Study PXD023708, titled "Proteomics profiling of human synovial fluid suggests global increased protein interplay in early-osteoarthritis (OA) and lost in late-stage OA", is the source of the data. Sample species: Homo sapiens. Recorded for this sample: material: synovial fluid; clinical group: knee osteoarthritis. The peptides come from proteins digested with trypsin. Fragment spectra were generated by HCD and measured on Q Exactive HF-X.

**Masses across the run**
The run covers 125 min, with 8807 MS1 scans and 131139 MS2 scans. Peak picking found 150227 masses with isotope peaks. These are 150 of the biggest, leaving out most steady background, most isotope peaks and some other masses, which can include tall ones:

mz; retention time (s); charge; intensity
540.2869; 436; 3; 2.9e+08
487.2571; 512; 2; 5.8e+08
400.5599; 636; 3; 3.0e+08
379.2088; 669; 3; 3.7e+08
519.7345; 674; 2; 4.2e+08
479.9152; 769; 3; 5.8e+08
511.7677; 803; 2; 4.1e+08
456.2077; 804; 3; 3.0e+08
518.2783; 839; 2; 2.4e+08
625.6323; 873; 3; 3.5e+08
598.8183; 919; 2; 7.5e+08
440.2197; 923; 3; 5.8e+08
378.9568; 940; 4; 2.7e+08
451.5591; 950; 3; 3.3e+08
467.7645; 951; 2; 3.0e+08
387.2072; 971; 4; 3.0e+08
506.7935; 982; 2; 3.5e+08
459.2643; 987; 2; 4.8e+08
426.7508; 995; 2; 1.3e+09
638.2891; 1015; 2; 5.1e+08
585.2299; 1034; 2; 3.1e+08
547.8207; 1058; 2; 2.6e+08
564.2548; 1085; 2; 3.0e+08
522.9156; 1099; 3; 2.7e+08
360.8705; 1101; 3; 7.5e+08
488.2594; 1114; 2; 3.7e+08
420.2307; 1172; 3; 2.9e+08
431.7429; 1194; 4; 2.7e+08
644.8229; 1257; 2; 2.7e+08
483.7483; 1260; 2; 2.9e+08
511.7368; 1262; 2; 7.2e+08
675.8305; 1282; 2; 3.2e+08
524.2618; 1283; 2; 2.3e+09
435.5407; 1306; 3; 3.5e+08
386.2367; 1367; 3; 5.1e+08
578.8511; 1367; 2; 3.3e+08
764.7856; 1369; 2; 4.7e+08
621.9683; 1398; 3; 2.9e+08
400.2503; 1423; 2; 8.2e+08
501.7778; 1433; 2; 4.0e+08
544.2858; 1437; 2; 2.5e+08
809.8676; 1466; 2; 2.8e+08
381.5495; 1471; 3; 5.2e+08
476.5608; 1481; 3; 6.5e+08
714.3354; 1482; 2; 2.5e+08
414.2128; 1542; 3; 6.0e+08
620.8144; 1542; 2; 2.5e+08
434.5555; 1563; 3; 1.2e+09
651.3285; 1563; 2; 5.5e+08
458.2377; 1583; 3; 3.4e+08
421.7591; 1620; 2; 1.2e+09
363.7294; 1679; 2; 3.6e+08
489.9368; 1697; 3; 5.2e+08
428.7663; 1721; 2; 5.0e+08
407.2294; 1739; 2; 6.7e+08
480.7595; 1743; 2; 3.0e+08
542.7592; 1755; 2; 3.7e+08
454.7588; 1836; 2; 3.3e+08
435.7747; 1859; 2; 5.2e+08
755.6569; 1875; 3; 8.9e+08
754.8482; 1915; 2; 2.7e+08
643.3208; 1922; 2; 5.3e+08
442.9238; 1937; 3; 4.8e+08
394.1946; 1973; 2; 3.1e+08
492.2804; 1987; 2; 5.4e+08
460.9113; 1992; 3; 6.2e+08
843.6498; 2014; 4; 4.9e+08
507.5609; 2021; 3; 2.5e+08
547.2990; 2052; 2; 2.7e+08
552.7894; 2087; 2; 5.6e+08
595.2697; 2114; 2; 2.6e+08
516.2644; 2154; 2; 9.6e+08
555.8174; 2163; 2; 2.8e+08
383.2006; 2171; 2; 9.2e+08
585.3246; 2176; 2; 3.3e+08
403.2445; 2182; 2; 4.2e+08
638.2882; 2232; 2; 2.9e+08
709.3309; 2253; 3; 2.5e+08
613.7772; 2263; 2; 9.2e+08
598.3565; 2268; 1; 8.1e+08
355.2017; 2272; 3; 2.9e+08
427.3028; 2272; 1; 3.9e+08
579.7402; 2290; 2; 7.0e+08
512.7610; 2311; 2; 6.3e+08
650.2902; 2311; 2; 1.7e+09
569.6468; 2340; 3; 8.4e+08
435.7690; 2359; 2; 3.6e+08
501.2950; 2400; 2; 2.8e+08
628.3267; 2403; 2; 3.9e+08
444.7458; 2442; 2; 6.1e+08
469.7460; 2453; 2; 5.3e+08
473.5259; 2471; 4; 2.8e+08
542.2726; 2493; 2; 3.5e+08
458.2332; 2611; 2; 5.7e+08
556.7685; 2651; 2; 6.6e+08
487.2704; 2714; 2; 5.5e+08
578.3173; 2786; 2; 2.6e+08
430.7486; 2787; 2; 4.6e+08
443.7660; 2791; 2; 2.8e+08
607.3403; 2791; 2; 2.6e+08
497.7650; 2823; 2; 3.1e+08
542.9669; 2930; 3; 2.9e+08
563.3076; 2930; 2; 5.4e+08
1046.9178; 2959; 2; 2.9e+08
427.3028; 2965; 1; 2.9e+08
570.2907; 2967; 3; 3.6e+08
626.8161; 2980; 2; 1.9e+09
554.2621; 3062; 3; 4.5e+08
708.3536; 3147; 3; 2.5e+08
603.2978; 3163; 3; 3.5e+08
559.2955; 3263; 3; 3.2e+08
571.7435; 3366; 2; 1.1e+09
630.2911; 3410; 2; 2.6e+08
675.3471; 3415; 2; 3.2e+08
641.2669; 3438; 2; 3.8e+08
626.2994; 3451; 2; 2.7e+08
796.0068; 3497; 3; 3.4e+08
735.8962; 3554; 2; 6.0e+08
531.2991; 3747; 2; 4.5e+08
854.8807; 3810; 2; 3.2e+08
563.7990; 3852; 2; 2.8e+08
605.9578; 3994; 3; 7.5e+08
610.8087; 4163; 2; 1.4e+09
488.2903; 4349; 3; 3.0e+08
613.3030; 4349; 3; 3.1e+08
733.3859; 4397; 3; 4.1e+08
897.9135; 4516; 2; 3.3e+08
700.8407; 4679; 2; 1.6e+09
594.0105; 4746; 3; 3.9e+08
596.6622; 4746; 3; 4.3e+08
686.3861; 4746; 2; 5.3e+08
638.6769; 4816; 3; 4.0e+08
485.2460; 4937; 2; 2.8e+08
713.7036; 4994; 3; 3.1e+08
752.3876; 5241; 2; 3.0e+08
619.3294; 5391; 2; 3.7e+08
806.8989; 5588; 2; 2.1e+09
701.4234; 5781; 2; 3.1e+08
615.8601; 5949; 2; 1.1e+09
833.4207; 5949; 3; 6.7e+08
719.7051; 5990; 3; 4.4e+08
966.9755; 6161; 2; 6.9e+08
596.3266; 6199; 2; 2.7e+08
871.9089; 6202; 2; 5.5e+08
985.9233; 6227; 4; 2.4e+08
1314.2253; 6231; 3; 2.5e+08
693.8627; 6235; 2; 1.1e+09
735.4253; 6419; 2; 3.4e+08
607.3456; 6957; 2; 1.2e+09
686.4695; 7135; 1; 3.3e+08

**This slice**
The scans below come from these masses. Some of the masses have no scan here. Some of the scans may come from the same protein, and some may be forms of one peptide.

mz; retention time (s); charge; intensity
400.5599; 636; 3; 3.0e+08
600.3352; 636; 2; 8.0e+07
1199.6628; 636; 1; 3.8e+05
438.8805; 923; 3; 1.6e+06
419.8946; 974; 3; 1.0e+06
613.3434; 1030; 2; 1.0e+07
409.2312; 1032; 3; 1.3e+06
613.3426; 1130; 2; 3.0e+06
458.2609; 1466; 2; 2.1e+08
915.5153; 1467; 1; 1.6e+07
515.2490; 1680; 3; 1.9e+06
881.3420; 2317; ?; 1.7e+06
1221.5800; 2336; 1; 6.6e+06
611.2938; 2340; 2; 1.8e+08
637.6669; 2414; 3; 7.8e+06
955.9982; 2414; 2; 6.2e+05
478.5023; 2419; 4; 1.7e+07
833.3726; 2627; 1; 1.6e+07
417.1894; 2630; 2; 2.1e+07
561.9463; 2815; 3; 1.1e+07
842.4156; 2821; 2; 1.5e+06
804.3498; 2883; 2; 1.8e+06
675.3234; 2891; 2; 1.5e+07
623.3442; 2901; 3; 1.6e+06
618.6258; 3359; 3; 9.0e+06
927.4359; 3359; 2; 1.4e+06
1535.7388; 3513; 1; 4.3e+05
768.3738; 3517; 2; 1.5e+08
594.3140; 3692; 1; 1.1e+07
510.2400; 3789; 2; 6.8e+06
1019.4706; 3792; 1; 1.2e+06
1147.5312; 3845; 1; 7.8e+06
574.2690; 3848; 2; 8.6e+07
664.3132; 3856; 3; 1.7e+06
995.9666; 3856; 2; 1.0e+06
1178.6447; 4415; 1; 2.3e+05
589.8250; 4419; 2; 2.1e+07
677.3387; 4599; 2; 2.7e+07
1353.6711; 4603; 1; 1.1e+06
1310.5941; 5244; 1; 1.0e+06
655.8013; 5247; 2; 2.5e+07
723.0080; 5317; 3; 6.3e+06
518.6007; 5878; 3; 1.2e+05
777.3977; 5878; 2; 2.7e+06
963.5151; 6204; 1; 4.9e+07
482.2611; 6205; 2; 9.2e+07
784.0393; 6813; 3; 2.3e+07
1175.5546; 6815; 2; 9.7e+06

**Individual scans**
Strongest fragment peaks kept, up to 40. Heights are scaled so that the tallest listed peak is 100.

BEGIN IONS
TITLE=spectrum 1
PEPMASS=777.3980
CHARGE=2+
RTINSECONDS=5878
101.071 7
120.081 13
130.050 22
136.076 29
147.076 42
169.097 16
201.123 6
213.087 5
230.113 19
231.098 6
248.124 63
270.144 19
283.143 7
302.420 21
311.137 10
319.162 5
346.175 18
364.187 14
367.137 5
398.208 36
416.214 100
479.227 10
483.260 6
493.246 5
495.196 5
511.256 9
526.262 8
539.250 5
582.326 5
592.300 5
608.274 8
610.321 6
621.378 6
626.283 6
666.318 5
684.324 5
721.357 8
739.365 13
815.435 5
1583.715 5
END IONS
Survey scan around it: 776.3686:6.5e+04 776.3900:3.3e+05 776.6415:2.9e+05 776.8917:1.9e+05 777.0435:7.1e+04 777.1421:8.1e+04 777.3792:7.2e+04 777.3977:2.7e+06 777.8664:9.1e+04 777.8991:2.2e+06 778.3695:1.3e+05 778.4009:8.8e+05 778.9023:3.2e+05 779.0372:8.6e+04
Interpretation: LSYFVELGTQPATQ (0.99)
Protein: Apolipoprotein A-II (APOA2, P02652)
Peak assignments: y4 = 416.214, y2 = 248.124, y1 = 147.076, immonium Y = 136.076, y1-17 = 130.050, int. PAT = 270.144, y2-18 = 230.113, b3-18 = 346.175, int. PA = 169.097, b3 = 364.187, immonium F = 120.081, b6 = 739.365, int. YF = 311.137, b4 = 511.256, y5-18 = 526.262, b6-18 = 721.357, int. YF-28 = 283.143, immonium Q = 101.071, b2 = 201.123, a4 = 483.260, y2-17 = 231.098, b5 = 610.321, b4-18 = 493.246, int. YFVE = 539.250, y3 = 319.162, a5 = 582.326

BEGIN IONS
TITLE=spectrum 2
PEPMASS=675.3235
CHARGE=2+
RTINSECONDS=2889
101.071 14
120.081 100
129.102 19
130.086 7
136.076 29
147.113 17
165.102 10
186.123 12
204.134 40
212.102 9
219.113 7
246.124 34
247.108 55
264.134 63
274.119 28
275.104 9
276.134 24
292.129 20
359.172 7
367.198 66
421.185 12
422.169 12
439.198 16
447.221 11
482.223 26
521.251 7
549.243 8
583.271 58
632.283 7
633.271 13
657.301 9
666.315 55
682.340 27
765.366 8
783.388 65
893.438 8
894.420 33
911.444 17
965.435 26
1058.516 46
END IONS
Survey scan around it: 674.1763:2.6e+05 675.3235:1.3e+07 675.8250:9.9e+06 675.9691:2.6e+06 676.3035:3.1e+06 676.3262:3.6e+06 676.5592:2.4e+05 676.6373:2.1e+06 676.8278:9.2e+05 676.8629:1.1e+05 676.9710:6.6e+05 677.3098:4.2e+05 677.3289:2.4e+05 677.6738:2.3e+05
Interpretation: QYFQTVTDYGK (0.99)
Protein: Apolipoprotein A-II (APOA2, P02652)
Peak assignments: immonium F = 120.081, y3 = 367.198, y7 = 783.388, a2 = 264.134, y5 = 583.271, prec-18(2+) = 666.315, y9 = 1058.516, y2 = 204.134, y8-17 = 894.420, immonium Y = 136.076, b2-18 = 274.119, y6 = 682.340, y4 = 482.223, b8-18 = 965.435, int. FQ = 276.134, b2 = 292.129, y1-18 = 129.102, y8 = 911.444, y1 = 147.113, b3 = 439.198, a1 = 101.071, y2-18 = 186.123, b3-17 = 422.169, b3-18 = 421.185, y8-18(2+) = 447.221, b2-17 = 275.104, b4-18 = 549.243, y8-18 = 893.438, y1-17 = 130.086, y9-17(2+) = 521.251

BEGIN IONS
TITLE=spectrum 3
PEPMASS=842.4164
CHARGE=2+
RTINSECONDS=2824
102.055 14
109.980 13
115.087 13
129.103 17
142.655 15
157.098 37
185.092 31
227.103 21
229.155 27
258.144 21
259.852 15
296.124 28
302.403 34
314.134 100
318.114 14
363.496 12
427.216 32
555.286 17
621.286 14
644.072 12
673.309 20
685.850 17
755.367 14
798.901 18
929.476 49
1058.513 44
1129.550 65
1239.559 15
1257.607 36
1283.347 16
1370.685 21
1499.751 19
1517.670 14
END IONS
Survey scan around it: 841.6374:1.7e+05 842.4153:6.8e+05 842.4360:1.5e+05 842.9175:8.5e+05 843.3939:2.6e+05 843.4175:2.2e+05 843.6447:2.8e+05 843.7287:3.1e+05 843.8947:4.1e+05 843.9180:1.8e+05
Interpretation: SPELQAEAK[+57.0215]SYFEK (0.70)
Protein: Apolipoprotein A-II (APOA2, P02652), if the peptide is right
Peak assignments: b3 = 314.134, y9 = 1129.550, y7 = 929.476, y8 = 1058.513, a2 = 157.098, y10 = 1257.607, b4 = 427.216, b2 = 185.092, b3-18 = 296.124, y11 = 1370.685, int. PE = 227.103, y2-18 = 258.144, y5 = 673.309, y12 = 1499.751, y13(2+) = 798.901, y11(2+) = 685.850, y1-18 = 129.103, b5 = 555.286, b7 = 755.367, immonium E = 102.055

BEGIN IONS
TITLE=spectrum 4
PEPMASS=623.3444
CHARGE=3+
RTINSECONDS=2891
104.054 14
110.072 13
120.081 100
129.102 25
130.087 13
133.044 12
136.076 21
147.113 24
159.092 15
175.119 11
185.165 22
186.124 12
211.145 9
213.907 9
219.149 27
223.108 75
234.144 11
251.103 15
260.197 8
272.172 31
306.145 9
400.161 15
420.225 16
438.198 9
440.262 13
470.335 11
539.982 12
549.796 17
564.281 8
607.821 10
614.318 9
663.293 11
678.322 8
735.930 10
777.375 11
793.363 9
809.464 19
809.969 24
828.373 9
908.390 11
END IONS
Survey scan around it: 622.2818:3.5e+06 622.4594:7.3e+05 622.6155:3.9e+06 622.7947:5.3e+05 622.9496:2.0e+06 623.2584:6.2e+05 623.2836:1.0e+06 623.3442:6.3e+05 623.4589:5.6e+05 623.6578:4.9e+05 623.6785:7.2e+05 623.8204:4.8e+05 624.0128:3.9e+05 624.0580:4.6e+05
Interpretation: SYFEK[+57.0215]SKEQLTPLIK (0.15); SYFEKSK[+57.0215]EQLTPLIK (0.15)
Too few site-determining ions to place the modification firmly.
Protein: Apolipoprotein A-II (APOA2, P02652), if the peptide is right
Peak assignments (top candidate): immonium F = 120.081, a2 = 223.108, y1-18 = 129.102, y13(2+) 13C = 809.969, y1 = 147.113, immonium Y = 136.076, y13(2+) = 809.464, b2 = 251.103, y1-17 = 130.087, y13(3+) = 539.982, y4 = 470.335, y12(2+) = 735.930, int. PL = 211.145, y2 = 260.197

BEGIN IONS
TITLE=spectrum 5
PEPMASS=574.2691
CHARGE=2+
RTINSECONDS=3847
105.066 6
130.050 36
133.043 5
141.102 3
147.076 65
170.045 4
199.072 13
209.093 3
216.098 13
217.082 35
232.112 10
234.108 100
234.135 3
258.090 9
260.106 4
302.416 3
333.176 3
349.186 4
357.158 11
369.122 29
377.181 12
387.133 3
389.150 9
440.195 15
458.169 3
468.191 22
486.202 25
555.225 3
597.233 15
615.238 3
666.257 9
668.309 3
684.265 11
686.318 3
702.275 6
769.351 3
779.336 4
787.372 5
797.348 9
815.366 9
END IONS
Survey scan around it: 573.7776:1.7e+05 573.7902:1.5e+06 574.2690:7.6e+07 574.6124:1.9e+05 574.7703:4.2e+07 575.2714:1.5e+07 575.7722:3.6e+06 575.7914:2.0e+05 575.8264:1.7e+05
Interpretation: EPC[+57.0215]VESLVSQ (0.99)
Protein: Apolipoprotein A-II (APOA2, P02652)
Peak assignments: y2 = 234.108, y1 = 147.076, y1-17 = 130.050, y2-17 = 217.082, b3-18 = 369.122, b4 = 486.202, b4-18 = 468.191, b5-18 = 597.233, y2-18 = 216.098, int. PC[+57.0215]V = 357.158, b6-18 = 684.265, int. C[+57.0215]V-28 = 232.112, b7 = 815.366, int. PC[+57.0215] = 258.090, b7-18 = 797.348, int. C[+57.0215]VE = 389.150, b6 = 702.275, immonium C(cam) = 133.043, int. C[+57.0215]V = 260.106, b3 = 387.133, b2-18 = 209.093, int. PC[+57.0215]VESL = 686.318, y3 = 333.176, b5 = 615.238

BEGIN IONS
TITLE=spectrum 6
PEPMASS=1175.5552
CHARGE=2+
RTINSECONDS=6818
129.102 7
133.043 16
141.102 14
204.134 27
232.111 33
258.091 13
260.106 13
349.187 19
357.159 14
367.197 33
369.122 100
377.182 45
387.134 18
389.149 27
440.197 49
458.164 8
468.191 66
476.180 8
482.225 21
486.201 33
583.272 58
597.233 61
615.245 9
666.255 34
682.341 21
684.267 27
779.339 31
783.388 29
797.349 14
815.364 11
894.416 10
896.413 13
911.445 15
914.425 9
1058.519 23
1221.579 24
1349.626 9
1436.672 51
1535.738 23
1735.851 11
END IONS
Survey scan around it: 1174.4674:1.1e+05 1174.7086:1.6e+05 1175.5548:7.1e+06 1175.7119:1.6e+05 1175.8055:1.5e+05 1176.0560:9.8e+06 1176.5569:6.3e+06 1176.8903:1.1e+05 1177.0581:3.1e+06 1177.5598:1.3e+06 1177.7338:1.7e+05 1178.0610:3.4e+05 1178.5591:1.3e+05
Relative to scan 2, this peptide measures about 1000.46 Da heavier. Recurring here: that scan's y2, y3, y4, y5, y6, y7, y8 and y9.
Interpretation: EPC[+57.0215]VESLVSQYFQTVTDYGK (0.99)
Protein: Apolipoprotein A-II (APOA2, P02652)
Peak assignments: b3-18 = 369.122, b4-18 = 468.191, b5-18 = 597.233, y5 = 583.272, y12 = 1436.672, int. FQT = 377.182, int. C[+57.0215]V-28 = 232.111, b4 = 486.201, y3 = 367.197, y7 = 783.388, int. C[+57.0215]VE = 389.149, y2 = 204.134, b6-18 = 684.267, y10 = 1221.579, y13 = 1535.738, y9 = 1058.519, y6 = 682.341, y4 = 482.225, y3-18 = 349.187, b3 = 387.134, immonium C(cam) = 133.043, y8 = 911.445, b7-18 = 797.349, int. PC[+57.0215]V = 357.159, int. PC[+57.0215] = 258.091, int. C[+57.0215]V = 260.106, b8-18 = 896.413, b7 = 815.364, y15 = 1735.851, y8-17 = 894.416, y11 = 1349.626, b5 = 615.245, b8 = 914.425, int. C[+57.0215]VES = 476.180, y1-18 = 129.102

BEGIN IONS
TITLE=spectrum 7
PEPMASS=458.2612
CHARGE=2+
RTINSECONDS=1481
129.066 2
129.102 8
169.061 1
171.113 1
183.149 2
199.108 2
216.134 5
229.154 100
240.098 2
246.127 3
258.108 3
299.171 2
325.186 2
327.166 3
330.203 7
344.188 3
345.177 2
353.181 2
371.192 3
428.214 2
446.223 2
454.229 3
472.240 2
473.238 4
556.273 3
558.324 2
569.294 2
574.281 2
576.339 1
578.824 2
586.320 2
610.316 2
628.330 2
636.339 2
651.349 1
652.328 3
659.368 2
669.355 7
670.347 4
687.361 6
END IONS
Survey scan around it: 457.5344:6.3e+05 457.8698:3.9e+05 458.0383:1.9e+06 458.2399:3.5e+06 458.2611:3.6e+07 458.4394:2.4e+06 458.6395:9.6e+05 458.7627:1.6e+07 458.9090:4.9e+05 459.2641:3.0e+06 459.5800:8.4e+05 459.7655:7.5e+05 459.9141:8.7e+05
Interpretation: SKEQLTPL (0.95)
Protein: Apolipoprotein A-II (APOA2, P02652)
Peak assignments: y2 = 229.154, b6-18 = 669.355, y3 = 330.203, b6 = 687.361, b2 = 216.134, b4 = 473.238, b6-17 = 670.347, int. EQ = 258.108, b3-18 = 327.166, b6(2+) = 344.188, int. EQL = 371.192, a6 = 659.368, b3 = 345.177, int. EQLT = 472.240, int. EQ-18 = 240.098, b5 = 586.320, a5 = 558.324, b5-17 = 569.294, b2-17 = 199.108, int. EQL-18 = 353.181

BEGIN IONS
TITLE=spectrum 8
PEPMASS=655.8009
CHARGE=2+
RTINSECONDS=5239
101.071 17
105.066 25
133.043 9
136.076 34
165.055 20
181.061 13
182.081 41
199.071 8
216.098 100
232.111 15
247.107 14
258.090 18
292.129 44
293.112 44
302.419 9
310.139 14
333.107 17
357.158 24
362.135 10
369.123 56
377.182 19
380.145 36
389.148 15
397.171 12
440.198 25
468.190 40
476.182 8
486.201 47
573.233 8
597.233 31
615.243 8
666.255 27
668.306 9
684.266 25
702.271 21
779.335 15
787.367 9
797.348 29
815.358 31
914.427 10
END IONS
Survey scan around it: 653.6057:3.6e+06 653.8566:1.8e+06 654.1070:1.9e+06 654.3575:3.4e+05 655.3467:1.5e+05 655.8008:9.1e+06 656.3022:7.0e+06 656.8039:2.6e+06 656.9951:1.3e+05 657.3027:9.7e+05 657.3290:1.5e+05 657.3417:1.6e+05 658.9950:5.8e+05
Compared with scan 5, this peptide measures about 163.06 Da heavier. The peaks in common include scan 5's b4, b5, b6 and b7. Moved by the same mass: that scan's y1 to 310.139 (y2 here), y2 to 397.171 (y3 here).
Interpretation: EPC[+57.0215]VESLVSQY (0.99)
Protein: Apolipoprotein A-II (APOA2, P02652)
Peak assignments: int. SQ = 216.098, b3-18 = 369.123, b4 = 486.201, y2-17 = 293.112, y2-18 = 292.129, y1 = 182.081, b4-18 = 468.190, y3-17 = 380.145, immonium Y = 136.076, b5-18 = 597.233, b7 = 815.358, b7-18 = 797.348, b6-18 = 684.266, int. PC[+57.0215]V = 357.158, b6 = 702.271, int. PC[+57.0215] = 258.090, immonium Q = 101.071, int. C[+57.0215]VE = 389.148, y2 = 310.139, y3 = 397.171, b8 = 914.427, immonium C(cam) = 133.043, a7 = 787.367, b5 = 615.243, int. C[+57.0215]VES = 476.182, int. PC[+57.0215]VES = 573.233

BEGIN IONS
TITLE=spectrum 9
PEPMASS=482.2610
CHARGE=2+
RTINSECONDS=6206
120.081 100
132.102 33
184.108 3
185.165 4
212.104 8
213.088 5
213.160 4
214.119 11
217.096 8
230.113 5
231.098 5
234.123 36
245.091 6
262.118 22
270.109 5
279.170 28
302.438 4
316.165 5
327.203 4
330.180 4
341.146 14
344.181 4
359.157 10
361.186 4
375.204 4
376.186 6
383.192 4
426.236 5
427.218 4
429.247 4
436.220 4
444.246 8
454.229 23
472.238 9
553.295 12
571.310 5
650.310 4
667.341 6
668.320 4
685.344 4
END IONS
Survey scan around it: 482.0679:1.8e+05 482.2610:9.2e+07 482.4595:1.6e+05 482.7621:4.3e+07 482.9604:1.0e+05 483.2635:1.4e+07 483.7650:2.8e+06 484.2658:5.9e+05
Interpretation: AGTELVNFL (0.99)
Protein: Apolipoprotein A-II (APOA2, P02652)
Peak assignments: immonium F = 120.081, int. NF-28 = 234.123, y1 = 132.102, y2 = 279.170, b5-18 = 454.229, int. NF = 262.118, b4-18 = 341.146, b6-18 = 553.295, int. VN = 214.119, b4 = 359.157, b5 = 472.238, b3-18 = 212.104, a5 = 444.246, y3-17 = 376.186, b7-18 = 667.341, b3 = 230.113, int. TE = 231.098, b6 = 571.310, int. TE-18 = 213.088, int. LV-28 = 185.165, y3-18 = 375.204, int. VNF = 361.186, int. LVN = 327.203, int. TEL = 344.181, b7-17 = 668.320, int. LV = 213.160, b7 = 685.344

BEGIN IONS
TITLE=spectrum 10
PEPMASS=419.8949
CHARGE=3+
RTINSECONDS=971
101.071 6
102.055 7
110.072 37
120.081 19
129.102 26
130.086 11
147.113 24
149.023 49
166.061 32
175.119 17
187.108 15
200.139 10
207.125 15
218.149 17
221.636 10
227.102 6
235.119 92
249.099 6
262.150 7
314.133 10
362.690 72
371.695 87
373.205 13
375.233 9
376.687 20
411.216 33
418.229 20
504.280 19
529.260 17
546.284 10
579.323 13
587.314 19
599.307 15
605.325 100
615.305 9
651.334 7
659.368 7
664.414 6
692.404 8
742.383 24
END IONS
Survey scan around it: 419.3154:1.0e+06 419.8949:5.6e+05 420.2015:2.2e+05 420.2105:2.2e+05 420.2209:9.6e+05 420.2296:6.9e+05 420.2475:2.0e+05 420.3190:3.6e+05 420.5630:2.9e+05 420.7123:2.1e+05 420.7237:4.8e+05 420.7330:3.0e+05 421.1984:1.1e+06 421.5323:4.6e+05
Interpretation: VK[+58.0055]SPELQAEAK (0.70)
Protein: Apolipoprotein A-II (APOA2, P02652), if the peptide is right
Peak assignments: y1-18 = 129.102, y1 = 147.113, y4 = 418.229, y2 = 218.149, y5-17 = 529.260, b3(2+) = 187.108, b5 = 599.307, b3 = 373.205, y1-17 = 130.086, y2-18 = 200.139, y5 = 546.284, immonium E = 102.055, y6 = 659.368, immonium Q = 101.071

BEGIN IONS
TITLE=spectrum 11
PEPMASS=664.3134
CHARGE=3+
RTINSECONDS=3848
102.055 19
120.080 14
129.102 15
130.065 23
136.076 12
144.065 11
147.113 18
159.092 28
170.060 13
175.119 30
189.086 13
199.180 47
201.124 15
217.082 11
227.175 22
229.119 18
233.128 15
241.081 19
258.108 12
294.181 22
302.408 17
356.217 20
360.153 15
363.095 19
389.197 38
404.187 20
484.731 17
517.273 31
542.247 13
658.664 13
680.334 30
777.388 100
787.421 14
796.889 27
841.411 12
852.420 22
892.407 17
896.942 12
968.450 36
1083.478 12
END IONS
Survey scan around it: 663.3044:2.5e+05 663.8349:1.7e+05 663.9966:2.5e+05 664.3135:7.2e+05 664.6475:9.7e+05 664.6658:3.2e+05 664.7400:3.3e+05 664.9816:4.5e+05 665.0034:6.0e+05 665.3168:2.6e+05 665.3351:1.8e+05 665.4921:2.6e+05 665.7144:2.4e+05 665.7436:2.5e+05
Interpretation: IIEVEEEQEDPYLNDR (0.99)
Protein: Fibulin-1 (FBLN1, P23142)
Peak assignments: y6 = 777.388, a2 = 199.180, y6(2+) = 389.197, y4 = 517.273, y5 = 680.334, y1 = 175.119, b2 = 227.175, b3 = 356.217, y3 = 404.187, immonium E = 102.055, int. EV = 229.119, y7 = 892.407, int. EV-28 = 201.124, immonium Y = 136.076, int. EQ = 258.108

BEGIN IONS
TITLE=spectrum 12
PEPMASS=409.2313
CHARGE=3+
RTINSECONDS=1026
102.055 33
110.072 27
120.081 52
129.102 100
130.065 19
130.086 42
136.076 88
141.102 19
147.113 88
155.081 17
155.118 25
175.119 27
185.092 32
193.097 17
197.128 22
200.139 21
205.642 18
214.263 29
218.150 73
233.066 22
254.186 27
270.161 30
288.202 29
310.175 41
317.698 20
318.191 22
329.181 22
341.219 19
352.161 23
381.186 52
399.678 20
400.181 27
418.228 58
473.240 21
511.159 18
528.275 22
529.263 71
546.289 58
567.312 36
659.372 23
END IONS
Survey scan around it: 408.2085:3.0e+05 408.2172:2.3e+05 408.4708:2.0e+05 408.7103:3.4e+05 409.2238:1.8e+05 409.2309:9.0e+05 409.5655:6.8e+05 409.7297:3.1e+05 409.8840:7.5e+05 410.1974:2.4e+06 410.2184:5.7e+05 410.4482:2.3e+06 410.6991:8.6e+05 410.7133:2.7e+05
Interpretation: [+26.0157]-VKSPELQAEAK (0.85)
Protein: Apolipoprotein A-II (APOA2, P02652)
Peak assignments: y1-18 = 129.102, y1 = 147.113, y2 = 218.150, y5-17 = 529.263, y5 = 546.289, y4 = 418.228, y1-17 = 130.086, b5 = 567.312, immonium E = 102.055, int. QAEA = 400.181, b2 = 254.186, y6 = 659.372, y3-18 = 329.181, y5-18 = 528.275, y2-18 = 200.139, b3 = 341.219

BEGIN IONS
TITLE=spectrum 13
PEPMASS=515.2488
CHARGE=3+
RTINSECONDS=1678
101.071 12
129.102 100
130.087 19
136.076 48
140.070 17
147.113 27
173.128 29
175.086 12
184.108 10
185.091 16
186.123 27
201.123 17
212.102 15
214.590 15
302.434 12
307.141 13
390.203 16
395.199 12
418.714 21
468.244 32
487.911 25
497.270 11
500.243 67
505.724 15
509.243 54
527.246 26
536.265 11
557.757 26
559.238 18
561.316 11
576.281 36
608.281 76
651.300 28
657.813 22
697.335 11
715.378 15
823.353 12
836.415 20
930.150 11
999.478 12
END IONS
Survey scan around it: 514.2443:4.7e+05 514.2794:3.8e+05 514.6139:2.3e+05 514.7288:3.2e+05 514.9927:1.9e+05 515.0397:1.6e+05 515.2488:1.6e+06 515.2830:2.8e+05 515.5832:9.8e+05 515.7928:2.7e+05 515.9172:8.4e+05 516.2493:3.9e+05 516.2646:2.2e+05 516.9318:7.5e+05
Interpretation: QTVTDYGKDLM[+15.9949]EK (0.99)
Protein: Apolipoprotein A-II (APOA2, P02652)
Peak assignments: y1-18 = 129.102, y10(2+) = 608.281, y8(2+) = 500.243, prec-18(3+) = 509.243, immonium Y = 136.076, y10-64(2+) = 576.281, y8-64(2+) = 468.244, int. TV-28 = 173.128, y5 = 651.300, y1 = 147.113, int. GK = 186.123, y9(2+) = 557.757, b5-18 = 527.246, y11(2+) = 657.813, y7(2+) = 418.714, y7 = 836.415, y1-17 = 130.087, int. TV = 201.123, y6(2+) = 390.203, y3(2+) = 212.102, y8 = 999.478, a1 = 101.071

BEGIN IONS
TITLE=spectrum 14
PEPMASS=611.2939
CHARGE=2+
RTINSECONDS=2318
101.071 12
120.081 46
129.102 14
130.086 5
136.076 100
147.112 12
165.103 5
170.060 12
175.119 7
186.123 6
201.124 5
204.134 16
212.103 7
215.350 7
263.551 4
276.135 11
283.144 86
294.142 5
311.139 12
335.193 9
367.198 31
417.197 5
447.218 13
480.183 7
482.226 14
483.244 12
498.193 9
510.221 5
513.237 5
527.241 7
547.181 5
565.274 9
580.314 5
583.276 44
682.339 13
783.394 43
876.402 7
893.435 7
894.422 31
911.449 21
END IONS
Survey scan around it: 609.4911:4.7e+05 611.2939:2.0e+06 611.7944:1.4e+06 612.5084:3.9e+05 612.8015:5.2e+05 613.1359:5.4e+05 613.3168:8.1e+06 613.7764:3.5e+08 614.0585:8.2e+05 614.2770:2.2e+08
Against scan 2, this peptide measures about 128.06 Da lighter. The peaks in common include that scan's y1, y2, y3, y4, y5, y6, y7 and y8. Shifted by that mass: that scan's b3 to 311.139 (b2 here).
Interpretation: YFQTVTDYGK (0.99)
Protein: Apolipoprotein A-II (APOA2, P02652)
Peak assignments: immonium Y = 136.076, a2 = 283.144, immonium F = 120.081, y5 = 583.276, y7 = 783.394, y3 = 367.198, y8-17 = 894.422, y8 = 911.449, y2 = 204.134, y4 = 482.226, y1-18 = 129.102, y6 = 682.339, y8-18(2+) = 447.218, b2 = 311.139, immonium Q = 101.071, y1 = 147.112, int. FQ = 276.135, y8-18 = 893.435, y2-18 = 186.123, y1-17 = 130.086, int. TVTD = 417.197, int. TV = 201.124

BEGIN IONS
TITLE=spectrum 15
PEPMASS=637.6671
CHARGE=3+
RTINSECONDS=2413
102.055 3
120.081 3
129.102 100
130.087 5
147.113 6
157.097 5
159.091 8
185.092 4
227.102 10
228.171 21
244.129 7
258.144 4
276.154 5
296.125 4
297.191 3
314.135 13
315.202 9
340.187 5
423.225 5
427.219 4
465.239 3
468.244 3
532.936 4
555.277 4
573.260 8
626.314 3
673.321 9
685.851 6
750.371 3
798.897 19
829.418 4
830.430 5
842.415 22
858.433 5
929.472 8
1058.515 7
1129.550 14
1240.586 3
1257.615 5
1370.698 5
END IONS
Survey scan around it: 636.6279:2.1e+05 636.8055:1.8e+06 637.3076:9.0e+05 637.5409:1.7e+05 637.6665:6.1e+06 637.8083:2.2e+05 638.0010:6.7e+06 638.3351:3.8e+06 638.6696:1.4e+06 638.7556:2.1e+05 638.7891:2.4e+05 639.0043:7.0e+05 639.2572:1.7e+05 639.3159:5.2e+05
Interpretation: VKSPELQAEAK[+57.0215]SYFEK (0.90)
Protein: Apolipoprotein A-II (APOA2, P02652)
Peak assignments: y1-18 = 129.102, y14(2+) = 842.415, b2 = 228.171, y13(2+) = 798.897, y9 = 1129.550, int. SPE = 314.135, int. PE = 227.102, y5 = 673.321, b3 = 315.202, y7 = 929.472, y8 = 1058.515, y1 = 147.113, y11(2+) = 685.851, y10 = 1257.615, int. SP-28 = 157.097, y11 = 1370.698, y6 = 858.433, int. PEL = 340.187, y1-17 = 130.087, y3 = 423.225, y2 = 276.154, int. SP = 185.092, int. SPE-18 = 296.125, y2-18 = 258.144, int. SPEL = 427.219, y13(3+) = 532.936, immonium F = 120.081, int. PELQ = 468.244, b3-18 = 297.191, y12(2+) = 750.371, immonium E = 102.055, y7(2+) = 465.239, y10-17 = 1240.586

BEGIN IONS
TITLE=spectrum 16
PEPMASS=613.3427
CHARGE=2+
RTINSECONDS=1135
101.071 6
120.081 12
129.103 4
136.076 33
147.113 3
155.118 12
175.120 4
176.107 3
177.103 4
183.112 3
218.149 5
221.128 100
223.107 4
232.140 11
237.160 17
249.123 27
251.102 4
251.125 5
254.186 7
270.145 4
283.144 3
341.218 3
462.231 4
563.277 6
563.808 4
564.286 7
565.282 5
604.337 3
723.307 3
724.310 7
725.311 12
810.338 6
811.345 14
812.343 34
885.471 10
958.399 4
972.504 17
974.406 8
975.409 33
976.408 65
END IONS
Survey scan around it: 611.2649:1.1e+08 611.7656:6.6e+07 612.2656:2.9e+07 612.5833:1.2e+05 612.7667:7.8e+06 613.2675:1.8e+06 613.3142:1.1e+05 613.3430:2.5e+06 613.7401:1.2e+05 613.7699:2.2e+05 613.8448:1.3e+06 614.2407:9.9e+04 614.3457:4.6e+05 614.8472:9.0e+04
Interpretation: [+26.0157]-VKSPELQAEAK (0.25)
Protein: Apolipoprotein A-II (APOA2, P02652), if the peptide is right
Peak assignments: b2-17 = 237.160, y9 = 972.504, y8 = 885.471, b2 = 254.186, immonium Q = 101.071, y2 = 218.149, y1-18 = 129.103, b3 = 341.218, y1 = 147.113, prec-18(2+) = 604.337

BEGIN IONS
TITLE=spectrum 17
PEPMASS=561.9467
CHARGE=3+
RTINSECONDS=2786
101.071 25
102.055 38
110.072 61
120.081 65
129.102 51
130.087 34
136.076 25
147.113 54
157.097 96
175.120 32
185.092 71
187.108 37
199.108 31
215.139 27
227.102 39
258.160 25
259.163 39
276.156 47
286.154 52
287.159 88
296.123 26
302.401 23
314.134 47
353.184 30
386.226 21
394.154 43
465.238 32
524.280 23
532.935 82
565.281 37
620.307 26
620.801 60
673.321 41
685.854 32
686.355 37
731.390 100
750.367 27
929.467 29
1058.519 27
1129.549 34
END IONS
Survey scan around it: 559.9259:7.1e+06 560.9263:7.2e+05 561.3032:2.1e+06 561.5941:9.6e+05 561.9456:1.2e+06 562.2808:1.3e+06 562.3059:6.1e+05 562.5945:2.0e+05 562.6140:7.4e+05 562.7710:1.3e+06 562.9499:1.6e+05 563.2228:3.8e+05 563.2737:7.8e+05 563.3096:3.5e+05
Relative to scan 15, this peptide measures about 227.16 Da lighter. Shared peaks include that scan's y5, y7, y7(2+), y8, y9, y11(2+), y12(2+) and y13(3+).
Interpretation: SPELQAEAK[+57.0215]SYFEK (0.75)
Protein: Apolipoprotein A-II (APOA2, P02652), if the peptide is right
Peak assignments: a2 = 157.097, y13(3+) = 532.935, b2 = 185.092, immonium F = 120.081, y10-17(2+) = 620.801, y1 = 147.113, y1-18 = 129.102, y2 = 276.156, b3 = 314.134, y5 = 673.321, int. PE = 227.102, immonium E = 102.055, y11(2+) 13C = 686.355, y9(2+) = 565.281, y1-17 = 130.087, y9 = 1129.549, y7(2+) = 465.238, y11(2+) = 685.854, int. PE-28 = 199.108, y7 = 929.467, y8 = 1058.519, y12(2+) = 750.367, b3-18 = 296.123, y10-18(2+) = 620.307, immonium Y = 136.076, immonium Q = 101.071

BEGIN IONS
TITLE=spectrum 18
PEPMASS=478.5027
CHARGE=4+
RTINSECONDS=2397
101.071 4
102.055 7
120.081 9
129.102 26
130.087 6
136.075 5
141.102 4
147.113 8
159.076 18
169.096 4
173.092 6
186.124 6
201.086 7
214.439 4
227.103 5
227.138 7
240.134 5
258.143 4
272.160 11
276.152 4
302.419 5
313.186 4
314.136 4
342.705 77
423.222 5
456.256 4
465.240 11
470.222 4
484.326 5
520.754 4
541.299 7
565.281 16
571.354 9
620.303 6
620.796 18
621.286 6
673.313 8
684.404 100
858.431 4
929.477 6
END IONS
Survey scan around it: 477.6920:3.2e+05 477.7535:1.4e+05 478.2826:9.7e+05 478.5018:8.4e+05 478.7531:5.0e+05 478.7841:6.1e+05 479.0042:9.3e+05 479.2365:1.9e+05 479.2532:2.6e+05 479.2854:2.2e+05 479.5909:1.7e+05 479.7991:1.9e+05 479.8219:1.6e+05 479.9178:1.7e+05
The same neutral mass as scan 15, in a different charge state and at about the same time. Shared peaks include scan 15's y1, y2, y3, y5, y6, y7 and y7(2+).
Interpretation: VKSPELQAEAK[+57.0215]SYFEK (0.90)
Protein: Apolipoprotein A-II (APOA2, P02652)
Peak assignments: y1-18 = 129.102, y10-17(2+) = 620.796, y9(2+) = 565.281, y7(2+) = 465.240, immonium F = 120.081, y1 = 147.113, y5 = 673.313, b5 = 541.299, immonium E = 102.055, y10-18(2+) = 620.303, y1-17 = 130.087, y7 = 929.477, immonium Y = 136.075, y3 = 423.222, immonium Q = 101.071, int. SPE = 314.136, y8-18(2+) = 520.754, y2-18 = 258.143, y6 = 858.431, int. KSP = 313.186, y2 = 276.152

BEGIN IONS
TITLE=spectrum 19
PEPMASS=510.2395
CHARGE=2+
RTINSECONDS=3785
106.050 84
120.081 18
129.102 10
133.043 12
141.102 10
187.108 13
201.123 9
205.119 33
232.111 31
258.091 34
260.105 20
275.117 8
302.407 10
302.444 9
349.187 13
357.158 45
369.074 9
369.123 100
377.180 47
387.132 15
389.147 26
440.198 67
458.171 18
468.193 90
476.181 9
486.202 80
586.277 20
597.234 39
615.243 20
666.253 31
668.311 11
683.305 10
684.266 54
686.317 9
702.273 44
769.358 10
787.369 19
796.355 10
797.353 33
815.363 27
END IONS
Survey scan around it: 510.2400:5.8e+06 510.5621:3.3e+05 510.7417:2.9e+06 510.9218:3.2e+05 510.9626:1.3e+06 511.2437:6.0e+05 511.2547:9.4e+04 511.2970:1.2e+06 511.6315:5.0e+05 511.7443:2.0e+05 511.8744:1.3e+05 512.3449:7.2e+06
Compared with scan 5, this peptide measures about 128.06 Da lighter. Shared peaks include that scan's b3, b4, b5, b6 and b7. Moved by the same mass: scan 5's y2 to 106.050 (y1 here), y3 to 205.119 (y2 here).
Interpretation: EPC[+57.0215]VESLVS (0.99)
Protein: Apolipoprotein A-II (APOA2, P02652)
Peak assignments: b3-18 = 369.123, b4-18 = 468.193, y1 = 106.050, b4 = 486.202, b6-18 = 684.266, int. PC[+57.0215]V = 357.158, b6 = 702.273, b5-18 = 597.234, int. PC[+57.0215] = 258.091, b7-18 = 797.353, y2 = 205.119, int. C[+57.0215]V-28 = 232.111, b7 = 815.363, int. C[+57.0215]VE = 389.147, b5 = 615.243, int. C[+57.0215]V = 260.105, a7 = 787.369, b3 = 387.132, y2-18 = 187.108, immonium C(cam) = 133.043, int. PC[+57.0215]VESL = 686.317, int. SL = 201.123, int. C[+57.0215]VES = 476.181

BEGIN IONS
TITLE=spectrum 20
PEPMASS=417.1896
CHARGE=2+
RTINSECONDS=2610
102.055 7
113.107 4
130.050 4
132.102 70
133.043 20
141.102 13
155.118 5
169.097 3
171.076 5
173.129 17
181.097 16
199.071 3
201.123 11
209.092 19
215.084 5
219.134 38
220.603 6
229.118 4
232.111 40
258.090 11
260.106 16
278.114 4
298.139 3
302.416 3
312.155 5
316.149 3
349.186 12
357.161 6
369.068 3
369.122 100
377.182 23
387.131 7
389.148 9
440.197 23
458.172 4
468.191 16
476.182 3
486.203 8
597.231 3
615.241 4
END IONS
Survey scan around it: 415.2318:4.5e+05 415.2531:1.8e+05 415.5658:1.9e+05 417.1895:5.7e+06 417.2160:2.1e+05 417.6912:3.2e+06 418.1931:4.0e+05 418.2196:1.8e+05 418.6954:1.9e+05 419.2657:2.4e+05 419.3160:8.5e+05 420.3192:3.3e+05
Compared with scan 19, this peptide measures about 186.10 Da lighter. The peaks in common include scan 19's b3, b4 and b5.
Interpretation: EPC[+57.0215]VESL (0.95)
Protein: Apolipoprotein A-II (APOA2, P02652)
Peak assignments: b3-18 = 369.122, y1 = 132.102, int. C[+57.0215]V-28 = 232.111, y2 = 219.134, immonium C(cam) = 133.043, b2-18 = 209.092, int. C[+57.0215]V = 260.106, b4-18 = 468.191, y2-18 = 201.123, int. PC[+57.0215] = 258.090, int. C[+57.0215]VE = 389.148, b4 = 486.203, b3 = 387.131, a1 = 102.055, int. PC[+57.0215]V = 357.161, b5 = 615.241, int. VE = 229.118, int. VES = 316.149, b5-18 = 597.231, int. C[+57.0215]VES = 476.182, int. VES-18 = 298.139

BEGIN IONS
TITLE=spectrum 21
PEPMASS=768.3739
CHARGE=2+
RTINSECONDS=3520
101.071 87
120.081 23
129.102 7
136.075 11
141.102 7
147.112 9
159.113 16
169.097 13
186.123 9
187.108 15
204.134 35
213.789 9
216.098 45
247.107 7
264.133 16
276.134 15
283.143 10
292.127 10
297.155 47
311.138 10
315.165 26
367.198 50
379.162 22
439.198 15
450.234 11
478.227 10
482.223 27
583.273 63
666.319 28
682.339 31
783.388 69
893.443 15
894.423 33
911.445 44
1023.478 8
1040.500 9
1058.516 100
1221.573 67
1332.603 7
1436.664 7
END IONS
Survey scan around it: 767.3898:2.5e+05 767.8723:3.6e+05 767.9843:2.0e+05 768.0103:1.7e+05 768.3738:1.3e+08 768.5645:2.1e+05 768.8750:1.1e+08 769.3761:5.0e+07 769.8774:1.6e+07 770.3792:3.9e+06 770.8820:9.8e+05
Compared with scan 2, this peptide measures about 186.10 Da heavier. The peaks in common include that scan's y2, y3, y4, y5, y6, y7, y8 and y9. Shifted by that mass: scan 2's b2 to 478.227 (b4 here).
Interpretation: VSQYFQTVTDYGK (0.99)
Protein: Apolipoprotein A-II (APOA2, P02652)
Peak assignments: y9 = 1058.516, immonium Q = 101.071, y7 = 783.388, y10 = 1221.573, y5 = 583.273, y3 = 367.198, b3-18 = 297.155, int. SQ = 216.098, y8 = 911.445, y2 = 204.134, y8-17 = 894.423, y6 = 682.339, y11-18(2+) = 666.319, y4 = 482.223, b3 = 315.165, immonium F = 120.081, int. SQY = 379.162, int. QY-28 = 264.133, a2 = 159.113, int. QYF = 439.198, y8-18 = 893.443, int. FQ = 276.134, b2 = 187.108, b2-18 = 169.097, immonium Y = 136.075, a4 = 450.234, b4 = 478.227, int. QY = 292.127, int. YF = 311.138, int. YF-28 = 283.143, y1 = 147.112, y9-18 = 1040.500, y2-18 = 186.123, y1-18 = 129.102, y12 = 1436.664, b11 = 1332.603

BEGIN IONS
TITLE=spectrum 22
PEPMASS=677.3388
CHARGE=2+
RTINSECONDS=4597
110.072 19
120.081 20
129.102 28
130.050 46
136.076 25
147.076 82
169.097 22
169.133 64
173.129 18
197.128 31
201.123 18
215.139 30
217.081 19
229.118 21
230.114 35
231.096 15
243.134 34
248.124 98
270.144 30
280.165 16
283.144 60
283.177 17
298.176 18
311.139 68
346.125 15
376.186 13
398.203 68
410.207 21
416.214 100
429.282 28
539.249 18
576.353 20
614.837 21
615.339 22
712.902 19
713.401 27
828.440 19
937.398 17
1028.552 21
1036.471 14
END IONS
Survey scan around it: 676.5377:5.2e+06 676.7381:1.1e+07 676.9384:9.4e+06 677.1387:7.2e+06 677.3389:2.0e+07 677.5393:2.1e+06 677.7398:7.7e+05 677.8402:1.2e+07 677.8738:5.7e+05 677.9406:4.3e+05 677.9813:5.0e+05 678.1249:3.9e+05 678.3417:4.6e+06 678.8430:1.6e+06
Relative to scan 1, this peptide measures about 200.12 Da lighter. Shared peaks include that scan's y1, y2 and y4. Moved by the same mass: scan 1's b4 to 311.139 (b2 here), b5 to 410.207 (b3 here), b6 to 539.249 (b4 here).
Interpretation: YFVELGTQPATQ (0.99)
Protein: Apolipoprotein A-II (APOA2, P02652)
Peak assignments: y4 = 416.214, y2 = 248.124, y1 = 147.076, y4-18 = 398.203, b2 = 311.139, a2 = 283.144, y1-17 = 130.050, y2-18 = 230.114, int. EL = 243.134, int. EL-28 = 215.139, int. PAT = 270.144, immonium Y = 136.076, int. PA = 169.097, int. VE = 229.118, b3 = 410.207, immonium F = 120.081, int. VE-28 = 201.123, b4 = 539.249, y2-17 = 231.096, int. FVE = 376.186

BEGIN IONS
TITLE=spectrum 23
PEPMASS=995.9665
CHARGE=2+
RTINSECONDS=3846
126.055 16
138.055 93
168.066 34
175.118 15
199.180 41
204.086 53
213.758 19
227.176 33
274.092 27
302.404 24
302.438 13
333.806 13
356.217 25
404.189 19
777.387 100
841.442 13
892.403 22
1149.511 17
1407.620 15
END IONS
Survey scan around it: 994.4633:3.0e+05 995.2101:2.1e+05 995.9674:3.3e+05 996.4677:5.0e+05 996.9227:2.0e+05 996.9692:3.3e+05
The same neutral mass as scan 11, at another charge and at about the same time. Recurring here: that scan's b2, b3, y1, y3, y6 and y7.
Interpretation: IIEVEEEQEDPYLNDR (0.99)
Protein: Fibulin-1 (FBLN1, P23142)
Peak assignments: y6 = 777.387, a2 = 199.180, b2 = 227.176, b3 = 356.217, y7 = 892.403, y3 = 404.189, y9 = 1149.511, y11 = 1407.620, y1 = 175.118

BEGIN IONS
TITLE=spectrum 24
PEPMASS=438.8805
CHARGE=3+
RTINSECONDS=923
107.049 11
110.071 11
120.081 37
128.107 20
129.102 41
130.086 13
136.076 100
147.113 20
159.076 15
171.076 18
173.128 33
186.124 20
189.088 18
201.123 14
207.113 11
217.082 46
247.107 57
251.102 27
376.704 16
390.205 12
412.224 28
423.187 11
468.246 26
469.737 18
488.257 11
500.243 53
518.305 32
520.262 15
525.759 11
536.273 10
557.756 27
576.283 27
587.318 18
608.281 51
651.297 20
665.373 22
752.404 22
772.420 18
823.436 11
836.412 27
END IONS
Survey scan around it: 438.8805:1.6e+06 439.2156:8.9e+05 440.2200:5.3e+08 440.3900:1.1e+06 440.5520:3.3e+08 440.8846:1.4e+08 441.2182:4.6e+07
Relative to scan 13, this peptide measures about 229.10 Da lighter. Shared peaks include that scan's y1, y5, y6(2+), y7, y8(2+), y9(2+) and y10(2+).
Interpretation: VTDYGKDLM[+15.9949]EK (0.99)
Protein: Apolipoprotein A-II (APOA2, P02652)
Peak assignments: immonium Y = 136.076, y8(2+) = 500.243, y10(2+) = 608.281, y1-18 = 129.102, a2 = 173.128, y7 = 836.412, y9(2+) = 557.756, y10-64(2+) = 576.283, y8-64(2+) = 468.246, y5 = 651.297, y1 = 147.113, y7-64 = 772.420, b2 = 201.123, y1-17 = 130.086, y6(2+) = 390.205, y9-64(2+) = 525.759, y3 = 423.187, y4 = 536.273

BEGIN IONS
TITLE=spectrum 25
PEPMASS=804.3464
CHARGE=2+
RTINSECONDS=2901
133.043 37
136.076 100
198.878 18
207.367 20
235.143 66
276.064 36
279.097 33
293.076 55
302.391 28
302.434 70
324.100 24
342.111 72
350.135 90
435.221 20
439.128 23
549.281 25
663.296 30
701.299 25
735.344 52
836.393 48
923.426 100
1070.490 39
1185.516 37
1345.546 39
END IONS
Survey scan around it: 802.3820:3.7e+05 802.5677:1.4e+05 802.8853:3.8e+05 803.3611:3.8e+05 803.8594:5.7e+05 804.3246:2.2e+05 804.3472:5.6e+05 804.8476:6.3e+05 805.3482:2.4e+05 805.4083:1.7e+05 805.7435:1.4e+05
Interpretation: VYC[+57.0215]DFSTGETC[+57.0215]IR (0.99)
Protein: Collagen alpha-2(I) chain (COL1A2, P08123)
Peak assignments: y8 = 923.426, immonium Y = 136.076, int. DFS = 350.135, a2 = 235.143, y6 = 735.344, y7 = 836.393, y11 = 1345.546, y9 = 1070.490, y10 = 1185.516, immonium C(cam) = 133.043, int. C[+57.0215]D = 276.064, y4 = 549.281, int. YC[+57.0215] = 324.100, int. YC[+57.0215]D = 439.128

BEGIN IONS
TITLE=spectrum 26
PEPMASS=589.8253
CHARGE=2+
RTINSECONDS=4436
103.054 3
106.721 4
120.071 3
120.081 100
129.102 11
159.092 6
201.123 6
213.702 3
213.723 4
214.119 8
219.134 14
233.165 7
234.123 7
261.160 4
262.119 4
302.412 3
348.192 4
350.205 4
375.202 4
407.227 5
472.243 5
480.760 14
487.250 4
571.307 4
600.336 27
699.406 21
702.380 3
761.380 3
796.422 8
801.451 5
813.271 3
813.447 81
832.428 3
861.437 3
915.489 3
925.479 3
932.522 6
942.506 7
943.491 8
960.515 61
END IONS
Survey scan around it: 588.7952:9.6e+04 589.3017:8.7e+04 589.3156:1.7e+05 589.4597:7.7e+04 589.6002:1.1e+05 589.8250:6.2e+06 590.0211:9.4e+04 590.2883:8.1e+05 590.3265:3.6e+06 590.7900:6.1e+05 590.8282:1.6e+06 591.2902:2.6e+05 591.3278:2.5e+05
Interpretation: KAGTELVNFLS (0.99)
Protein: Apolipoprotein A-II (APOA2, P02652)
Peak assignments: immonium F = 120.081, b8 = 813.447, b9 = 960.515, b6 = 600.336, b7 = 699.406, b9(2+) = 480.760, y2 = 219.134, b8-17 = 796.422, b9-17 = 943.491, int. VN = 214.119, int. FL-28 = 233.165, int. NF-28 = 234.123, b9-18 = 942.506, y2-18 = 201.123, a9 = 932.522, b8(2+) = 407.227, b9-17(2+) = 472.243, int. NF = 262.119, y3-18 = 348.192, int. FL = 261.160, b7(2+) = 350.205, int. NFL = 375.202, b5 = 487.250

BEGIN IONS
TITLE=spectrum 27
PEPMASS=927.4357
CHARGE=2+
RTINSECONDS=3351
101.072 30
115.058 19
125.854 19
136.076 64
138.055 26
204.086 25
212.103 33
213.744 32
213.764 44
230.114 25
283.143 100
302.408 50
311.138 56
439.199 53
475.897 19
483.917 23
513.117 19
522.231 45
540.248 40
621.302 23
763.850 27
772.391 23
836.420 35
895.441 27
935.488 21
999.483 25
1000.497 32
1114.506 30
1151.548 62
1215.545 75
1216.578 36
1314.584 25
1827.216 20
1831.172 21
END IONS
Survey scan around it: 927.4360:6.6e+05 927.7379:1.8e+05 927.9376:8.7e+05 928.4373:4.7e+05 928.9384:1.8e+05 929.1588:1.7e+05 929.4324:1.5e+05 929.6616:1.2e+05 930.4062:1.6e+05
Relative to scan 14, this peptide measures about 632.28 Da heavier. The peaks in common include scan 14's b2. Moved by the same mass: that scan's y2 to 836.420 (y7 here), y3 to 999.483 (y8 here), y4 to 1114.506 (y9 here), y5 to 1215.545 (y10 here).
Interpretation: YFQTVTDYGKDLM[+15.9949]EK (0.99)
Protein: Apolipoprotein A-II (APOA2, P02652)
Peak assignments: a2 = 283.143, y10 = 1215.545, immonium Y = 136.076, b2 = 311.138, b3 = 439.199, b4-18 = 522.231, b4 = 540.248, y7 = 836.420, int. QT-18 = 212.103, immonium Q = 101.072, y9 = 1114.506, prec-64(2+) = 895.441, y13-17(2+) = 763.850, int. QT = 230.114, y8 = 999.483, b5-18 = 621.302, y8-64 = 935.488

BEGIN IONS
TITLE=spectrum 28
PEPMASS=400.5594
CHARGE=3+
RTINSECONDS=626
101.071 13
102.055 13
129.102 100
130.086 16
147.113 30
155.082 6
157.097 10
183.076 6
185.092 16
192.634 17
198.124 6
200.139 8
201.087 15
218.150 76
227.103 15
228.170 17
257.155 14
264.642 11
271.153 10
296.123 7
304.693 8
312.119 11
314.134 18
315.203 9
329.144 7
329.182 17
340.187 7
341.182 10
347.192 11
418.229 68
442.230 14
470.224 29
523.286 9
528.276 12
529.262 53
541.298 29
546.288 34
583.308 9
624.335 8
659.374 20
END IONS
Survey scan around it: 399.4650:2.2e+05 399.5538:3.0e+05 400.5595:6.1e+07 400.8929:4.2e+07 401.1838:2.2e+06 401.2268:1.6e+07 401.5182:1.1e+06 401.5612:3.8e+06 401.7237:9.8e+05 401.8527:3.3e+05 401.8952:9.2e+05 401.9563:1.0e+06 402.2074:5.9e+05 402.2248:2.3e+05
Against scan 12, this peptide measures about 26.02 Da lighter. Shared peaks include scan 12's y1, y2, y4, y5 and y6. Shifted by that mass: that scan's b2 to 228.170, b3 to 315.203, b5 to 541.298.
Interpretation: VKSPELQAEAK (0.99)
Protein: Apolipoprotein A-II (APOA2, P02652)
Peak assignments: y1-18 = 129.102, y2 = 218.150, y4 = 418.229, y5-17 = 529.262, y5 = 546.288, y1 = 147.113, b5 = 541.298, y6 = 659.374, int. SPE = 314.134, y3-18 = 329.182, b2 = 228.170, y1-17 = 130.086, int. SP = 185.092, int. PE = 227.103, int. AE = 201.087, int. KSPE = 442.230, immonium E = 102.055, immonium Q = 101.071, y5-18 = 528.276, y3 = 347.192, y5-18(2+) = 264.642, int. SP-28 = 157.097, b5(2+) = 271.153, b3 = 315.203, b5-18 = 523.286, y2-18 = 200.139, int. SPE-18 = 296.123, int. PEL = 340.187, int. QAE = 329.144, int. AE-18 = 183.076

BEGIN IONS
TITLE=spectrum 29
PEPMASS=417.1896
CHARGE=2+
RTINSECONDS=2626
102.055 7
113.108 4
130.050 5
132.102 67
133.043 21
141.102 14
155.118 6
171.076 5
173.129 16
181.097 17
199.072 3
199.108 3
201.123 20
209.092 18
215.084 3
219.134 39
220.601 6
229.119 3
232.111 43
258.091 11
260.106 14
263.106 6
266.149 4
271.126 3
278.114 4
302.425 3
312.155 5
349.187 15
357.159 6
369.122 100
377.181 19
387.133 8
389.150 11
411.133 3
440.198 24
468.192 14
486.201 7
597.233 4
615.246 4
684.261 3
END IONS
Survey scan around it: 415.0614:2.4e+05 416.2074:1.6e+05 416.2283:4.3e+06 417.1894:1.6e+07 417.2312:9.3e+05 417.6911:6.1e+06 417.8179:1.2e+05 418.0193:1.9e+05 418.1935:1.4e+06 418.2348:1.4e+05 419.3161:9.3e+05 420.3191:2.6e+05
The same precursor as scan 20 and at about the same time. Recurring here: that scan's b3, b4, b5, y1 and y2.
Interpretation: EPC[+57.0215]VESL (0.95)
Protein: Apolipoprotein A-II (APOA2, P02652)
Peak assignments: b3-18 = 369.122, y1 = 132.102, int. C[+57.0215]V-28 = 232.111, y2 = 219.134, immonium C(cam) = 133.043, y2-18 = 201.123, b2-18 = 209.092, int. C[+57.0215]V = 260.106, b4-18 = 468.192, int. PC[+57.0215] = 258.091, int. C[+57.0215]VE = 389.150, b3 = 387.133, b4 = 486.201, a1 = 102.055, int. PC[+57.0215]V = 357.159, b5 = 615.246, b5-18 = 597.233, a2 = 199.108, b6-18 = 684.261, int. VE = 229.119

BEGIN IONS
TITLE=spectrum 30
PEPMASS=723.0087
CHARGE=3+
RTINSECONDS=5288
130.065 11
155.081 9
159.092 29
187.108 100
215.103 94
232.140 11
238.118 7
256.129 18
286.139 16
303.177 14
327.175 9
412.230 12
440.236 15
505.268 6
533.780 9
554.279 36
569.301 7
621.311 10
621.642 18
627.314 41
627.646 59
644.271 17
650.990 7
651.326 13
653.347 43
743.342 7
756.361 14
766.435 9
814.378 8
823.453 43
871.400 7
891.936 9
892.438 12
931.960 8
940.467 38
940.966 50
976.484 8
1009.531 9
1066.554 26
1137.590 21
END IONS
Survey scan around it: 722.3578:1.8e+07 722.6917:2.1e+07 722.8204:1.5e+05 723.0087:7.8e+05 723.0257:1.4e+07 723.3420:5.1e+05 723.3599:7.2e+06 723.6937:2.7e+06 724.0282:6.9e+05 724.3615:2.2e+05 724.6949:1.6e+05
Interpretation: C[+57.0215]SDC[+57.0215]GKAFTTKSGLNVHQR with an M+1 precursor (0.75)
Protein: Zinc finger protein 615 (ZNF615, Q8N8J6), if the peptide is right
Peak assignments: y5 = 653.347, y7 = 823.453, y3 = 440.236, y2 = 303.177, y7(2+) = 412.230, y6 = 766.435, y5(2+) = 327.175

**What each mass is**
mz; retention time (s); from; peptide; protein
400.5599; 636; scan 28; VKSPELQAEAK; APOA2
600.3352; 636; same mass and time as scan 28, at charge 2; VKSPELQAEAK; APOA2
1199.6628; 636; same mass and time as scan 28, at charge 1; VKSPELQAEAK; APOA2
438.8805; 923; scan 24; VTDYGKDLM[+15.9949]EK; APOA2
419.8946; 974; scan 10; VK[+58.0055]SPELQAEAK (uncertain); APOA2, if the peptide is right
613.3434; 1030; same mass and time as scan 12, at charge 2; [+26.0157]-VKSPELQAEAK; APOA2
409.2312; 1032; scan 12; [+26.0157]-VKSPELQAEAK; APOA2
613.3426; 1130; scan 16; [+26.0157]-VKSPELQAEAK (only a guess); APOA2, if the peptide is right
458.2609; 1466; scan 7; SKEQLTPL; APOA2
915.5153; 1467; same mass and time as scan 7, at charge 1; SKEQLTPL; APOA2
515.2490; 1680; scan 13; QTVTDYGKDLM[+15.9949]EK; APOA2
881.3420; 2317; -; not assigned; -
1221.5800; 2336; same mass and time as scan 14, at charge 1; YFQTVTDYGK; APOA2
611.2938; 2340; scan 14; YFQTVTDYGK; APOA2
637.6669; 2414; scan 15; VKSPELQAEAK[+57.0215]SYFEK; APOA2
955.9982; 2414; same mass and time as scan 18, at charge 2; VKSPELQAEAK[+57.0215]SYFEK; APOA2
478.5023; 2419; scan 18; VKSPELQAEAK[+57.0215]SYFEK; APOA2
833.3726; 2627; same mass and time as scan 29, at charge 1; EPC[+57.0215]VESL; APOA2
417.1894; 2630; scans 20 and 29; EPC[+57.0215]VESL; APOA2
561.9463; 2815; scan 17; SPELQAEAK[+57.0215]SYFEK (uncertain); APOA2, if the peptide is right
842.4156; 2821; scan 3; SPELQAEAK[+57.0215]SYFEK (uncertain); APOA2, if the peptide is right
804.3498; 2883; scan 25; VYC[+57.0215]DFSTGETC[+57.0215]IR; COL1A2
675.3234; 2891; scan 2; QYFQTVTDYGK; APOA2
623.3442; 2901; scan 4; SYFEK[+57.0215]SKEQLTPLIK (only a guess); APOA2, if the peptide is right
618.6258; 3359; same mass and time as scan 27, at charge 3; YFQTVTDYGKDLM[+15.9949]EK; APOA2
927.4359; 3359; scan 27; YFQTVTDYGKDLM[+15.9949]EK; APOA2
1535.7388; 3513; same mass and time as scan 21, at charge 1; VSQYFQTVTDYGK; APOA2
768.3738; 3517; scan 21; VSQYFQTVTDYGK; APOA2
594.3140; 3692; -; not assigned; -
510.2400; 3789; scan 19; EPC[+57.0215]VESLVS; APOA2
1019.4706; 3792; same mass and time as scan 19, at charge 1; EPC[+57.0215]VESLVS; APOA2
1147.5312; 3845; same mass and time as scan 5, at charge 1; EPC[+57.0215]VESLVSQ; APOA2
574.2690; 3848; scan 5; EPC[+57.0215]VESLVSQ; APOA2
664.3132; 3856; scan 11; IIEVEEEQEDPYLNDR; FBLN1
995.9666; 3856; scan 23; IIEVEEEQEDPYLNDR; FBLN1
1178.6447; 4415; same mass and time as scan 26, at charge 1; KAGTELVNFLS; APOA2
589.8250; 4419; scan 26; KAGTELVNFLS; APOA2
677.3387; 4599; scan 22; YFVELGTQPATQ; APOA2
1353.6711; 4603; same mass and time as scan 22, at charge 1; YFVELGTQPATQ; APOA2
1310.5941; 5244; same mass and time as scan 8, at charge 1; EPC[+57.0215]VESLVSQY; APOA2
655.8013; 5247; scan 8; EPC[+57.0215]VESLVSQY; APOA2
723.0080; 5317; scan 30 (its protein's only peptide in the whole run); C[+57.0215]SDC[+57.0215]GKAFTTKSGLNVHQR with an M+1 precursor (uncertain); ZNF615, if the peptide is right (rests on one peptide)
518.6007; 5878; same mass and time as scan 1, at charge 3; LSYFVELGTQPATQ; APOA2
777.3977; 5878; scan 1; LSYFVELGTQPATQ; APOA2
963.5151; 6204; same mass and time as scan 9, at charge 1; AGTELVNFL; APOA2
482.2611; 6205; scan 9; AGTELVNFL; APOA2
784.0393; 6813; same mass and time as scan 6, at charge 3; EPC[+57.0215]VESLVSQYFQTVTDYGK; APOA2
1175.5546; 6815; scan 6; EPC[+57.0215]VESLVSQYFQTVTDYGK; APOA2

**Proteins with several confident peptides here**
- Scans 1, 2, 5, 6, 7, 8, 9, 12, 13, 14, 15, 18, 19, 20, 21, 22, 24, 26, 27, 28 and 29: 18 peptides of Apolipoprotein A-II (APOA2, P02652). These scans cover residues 27-75 and 78-100 of its 100 residues. Scans 3, 4, 10, 16 and 17 may belong here too.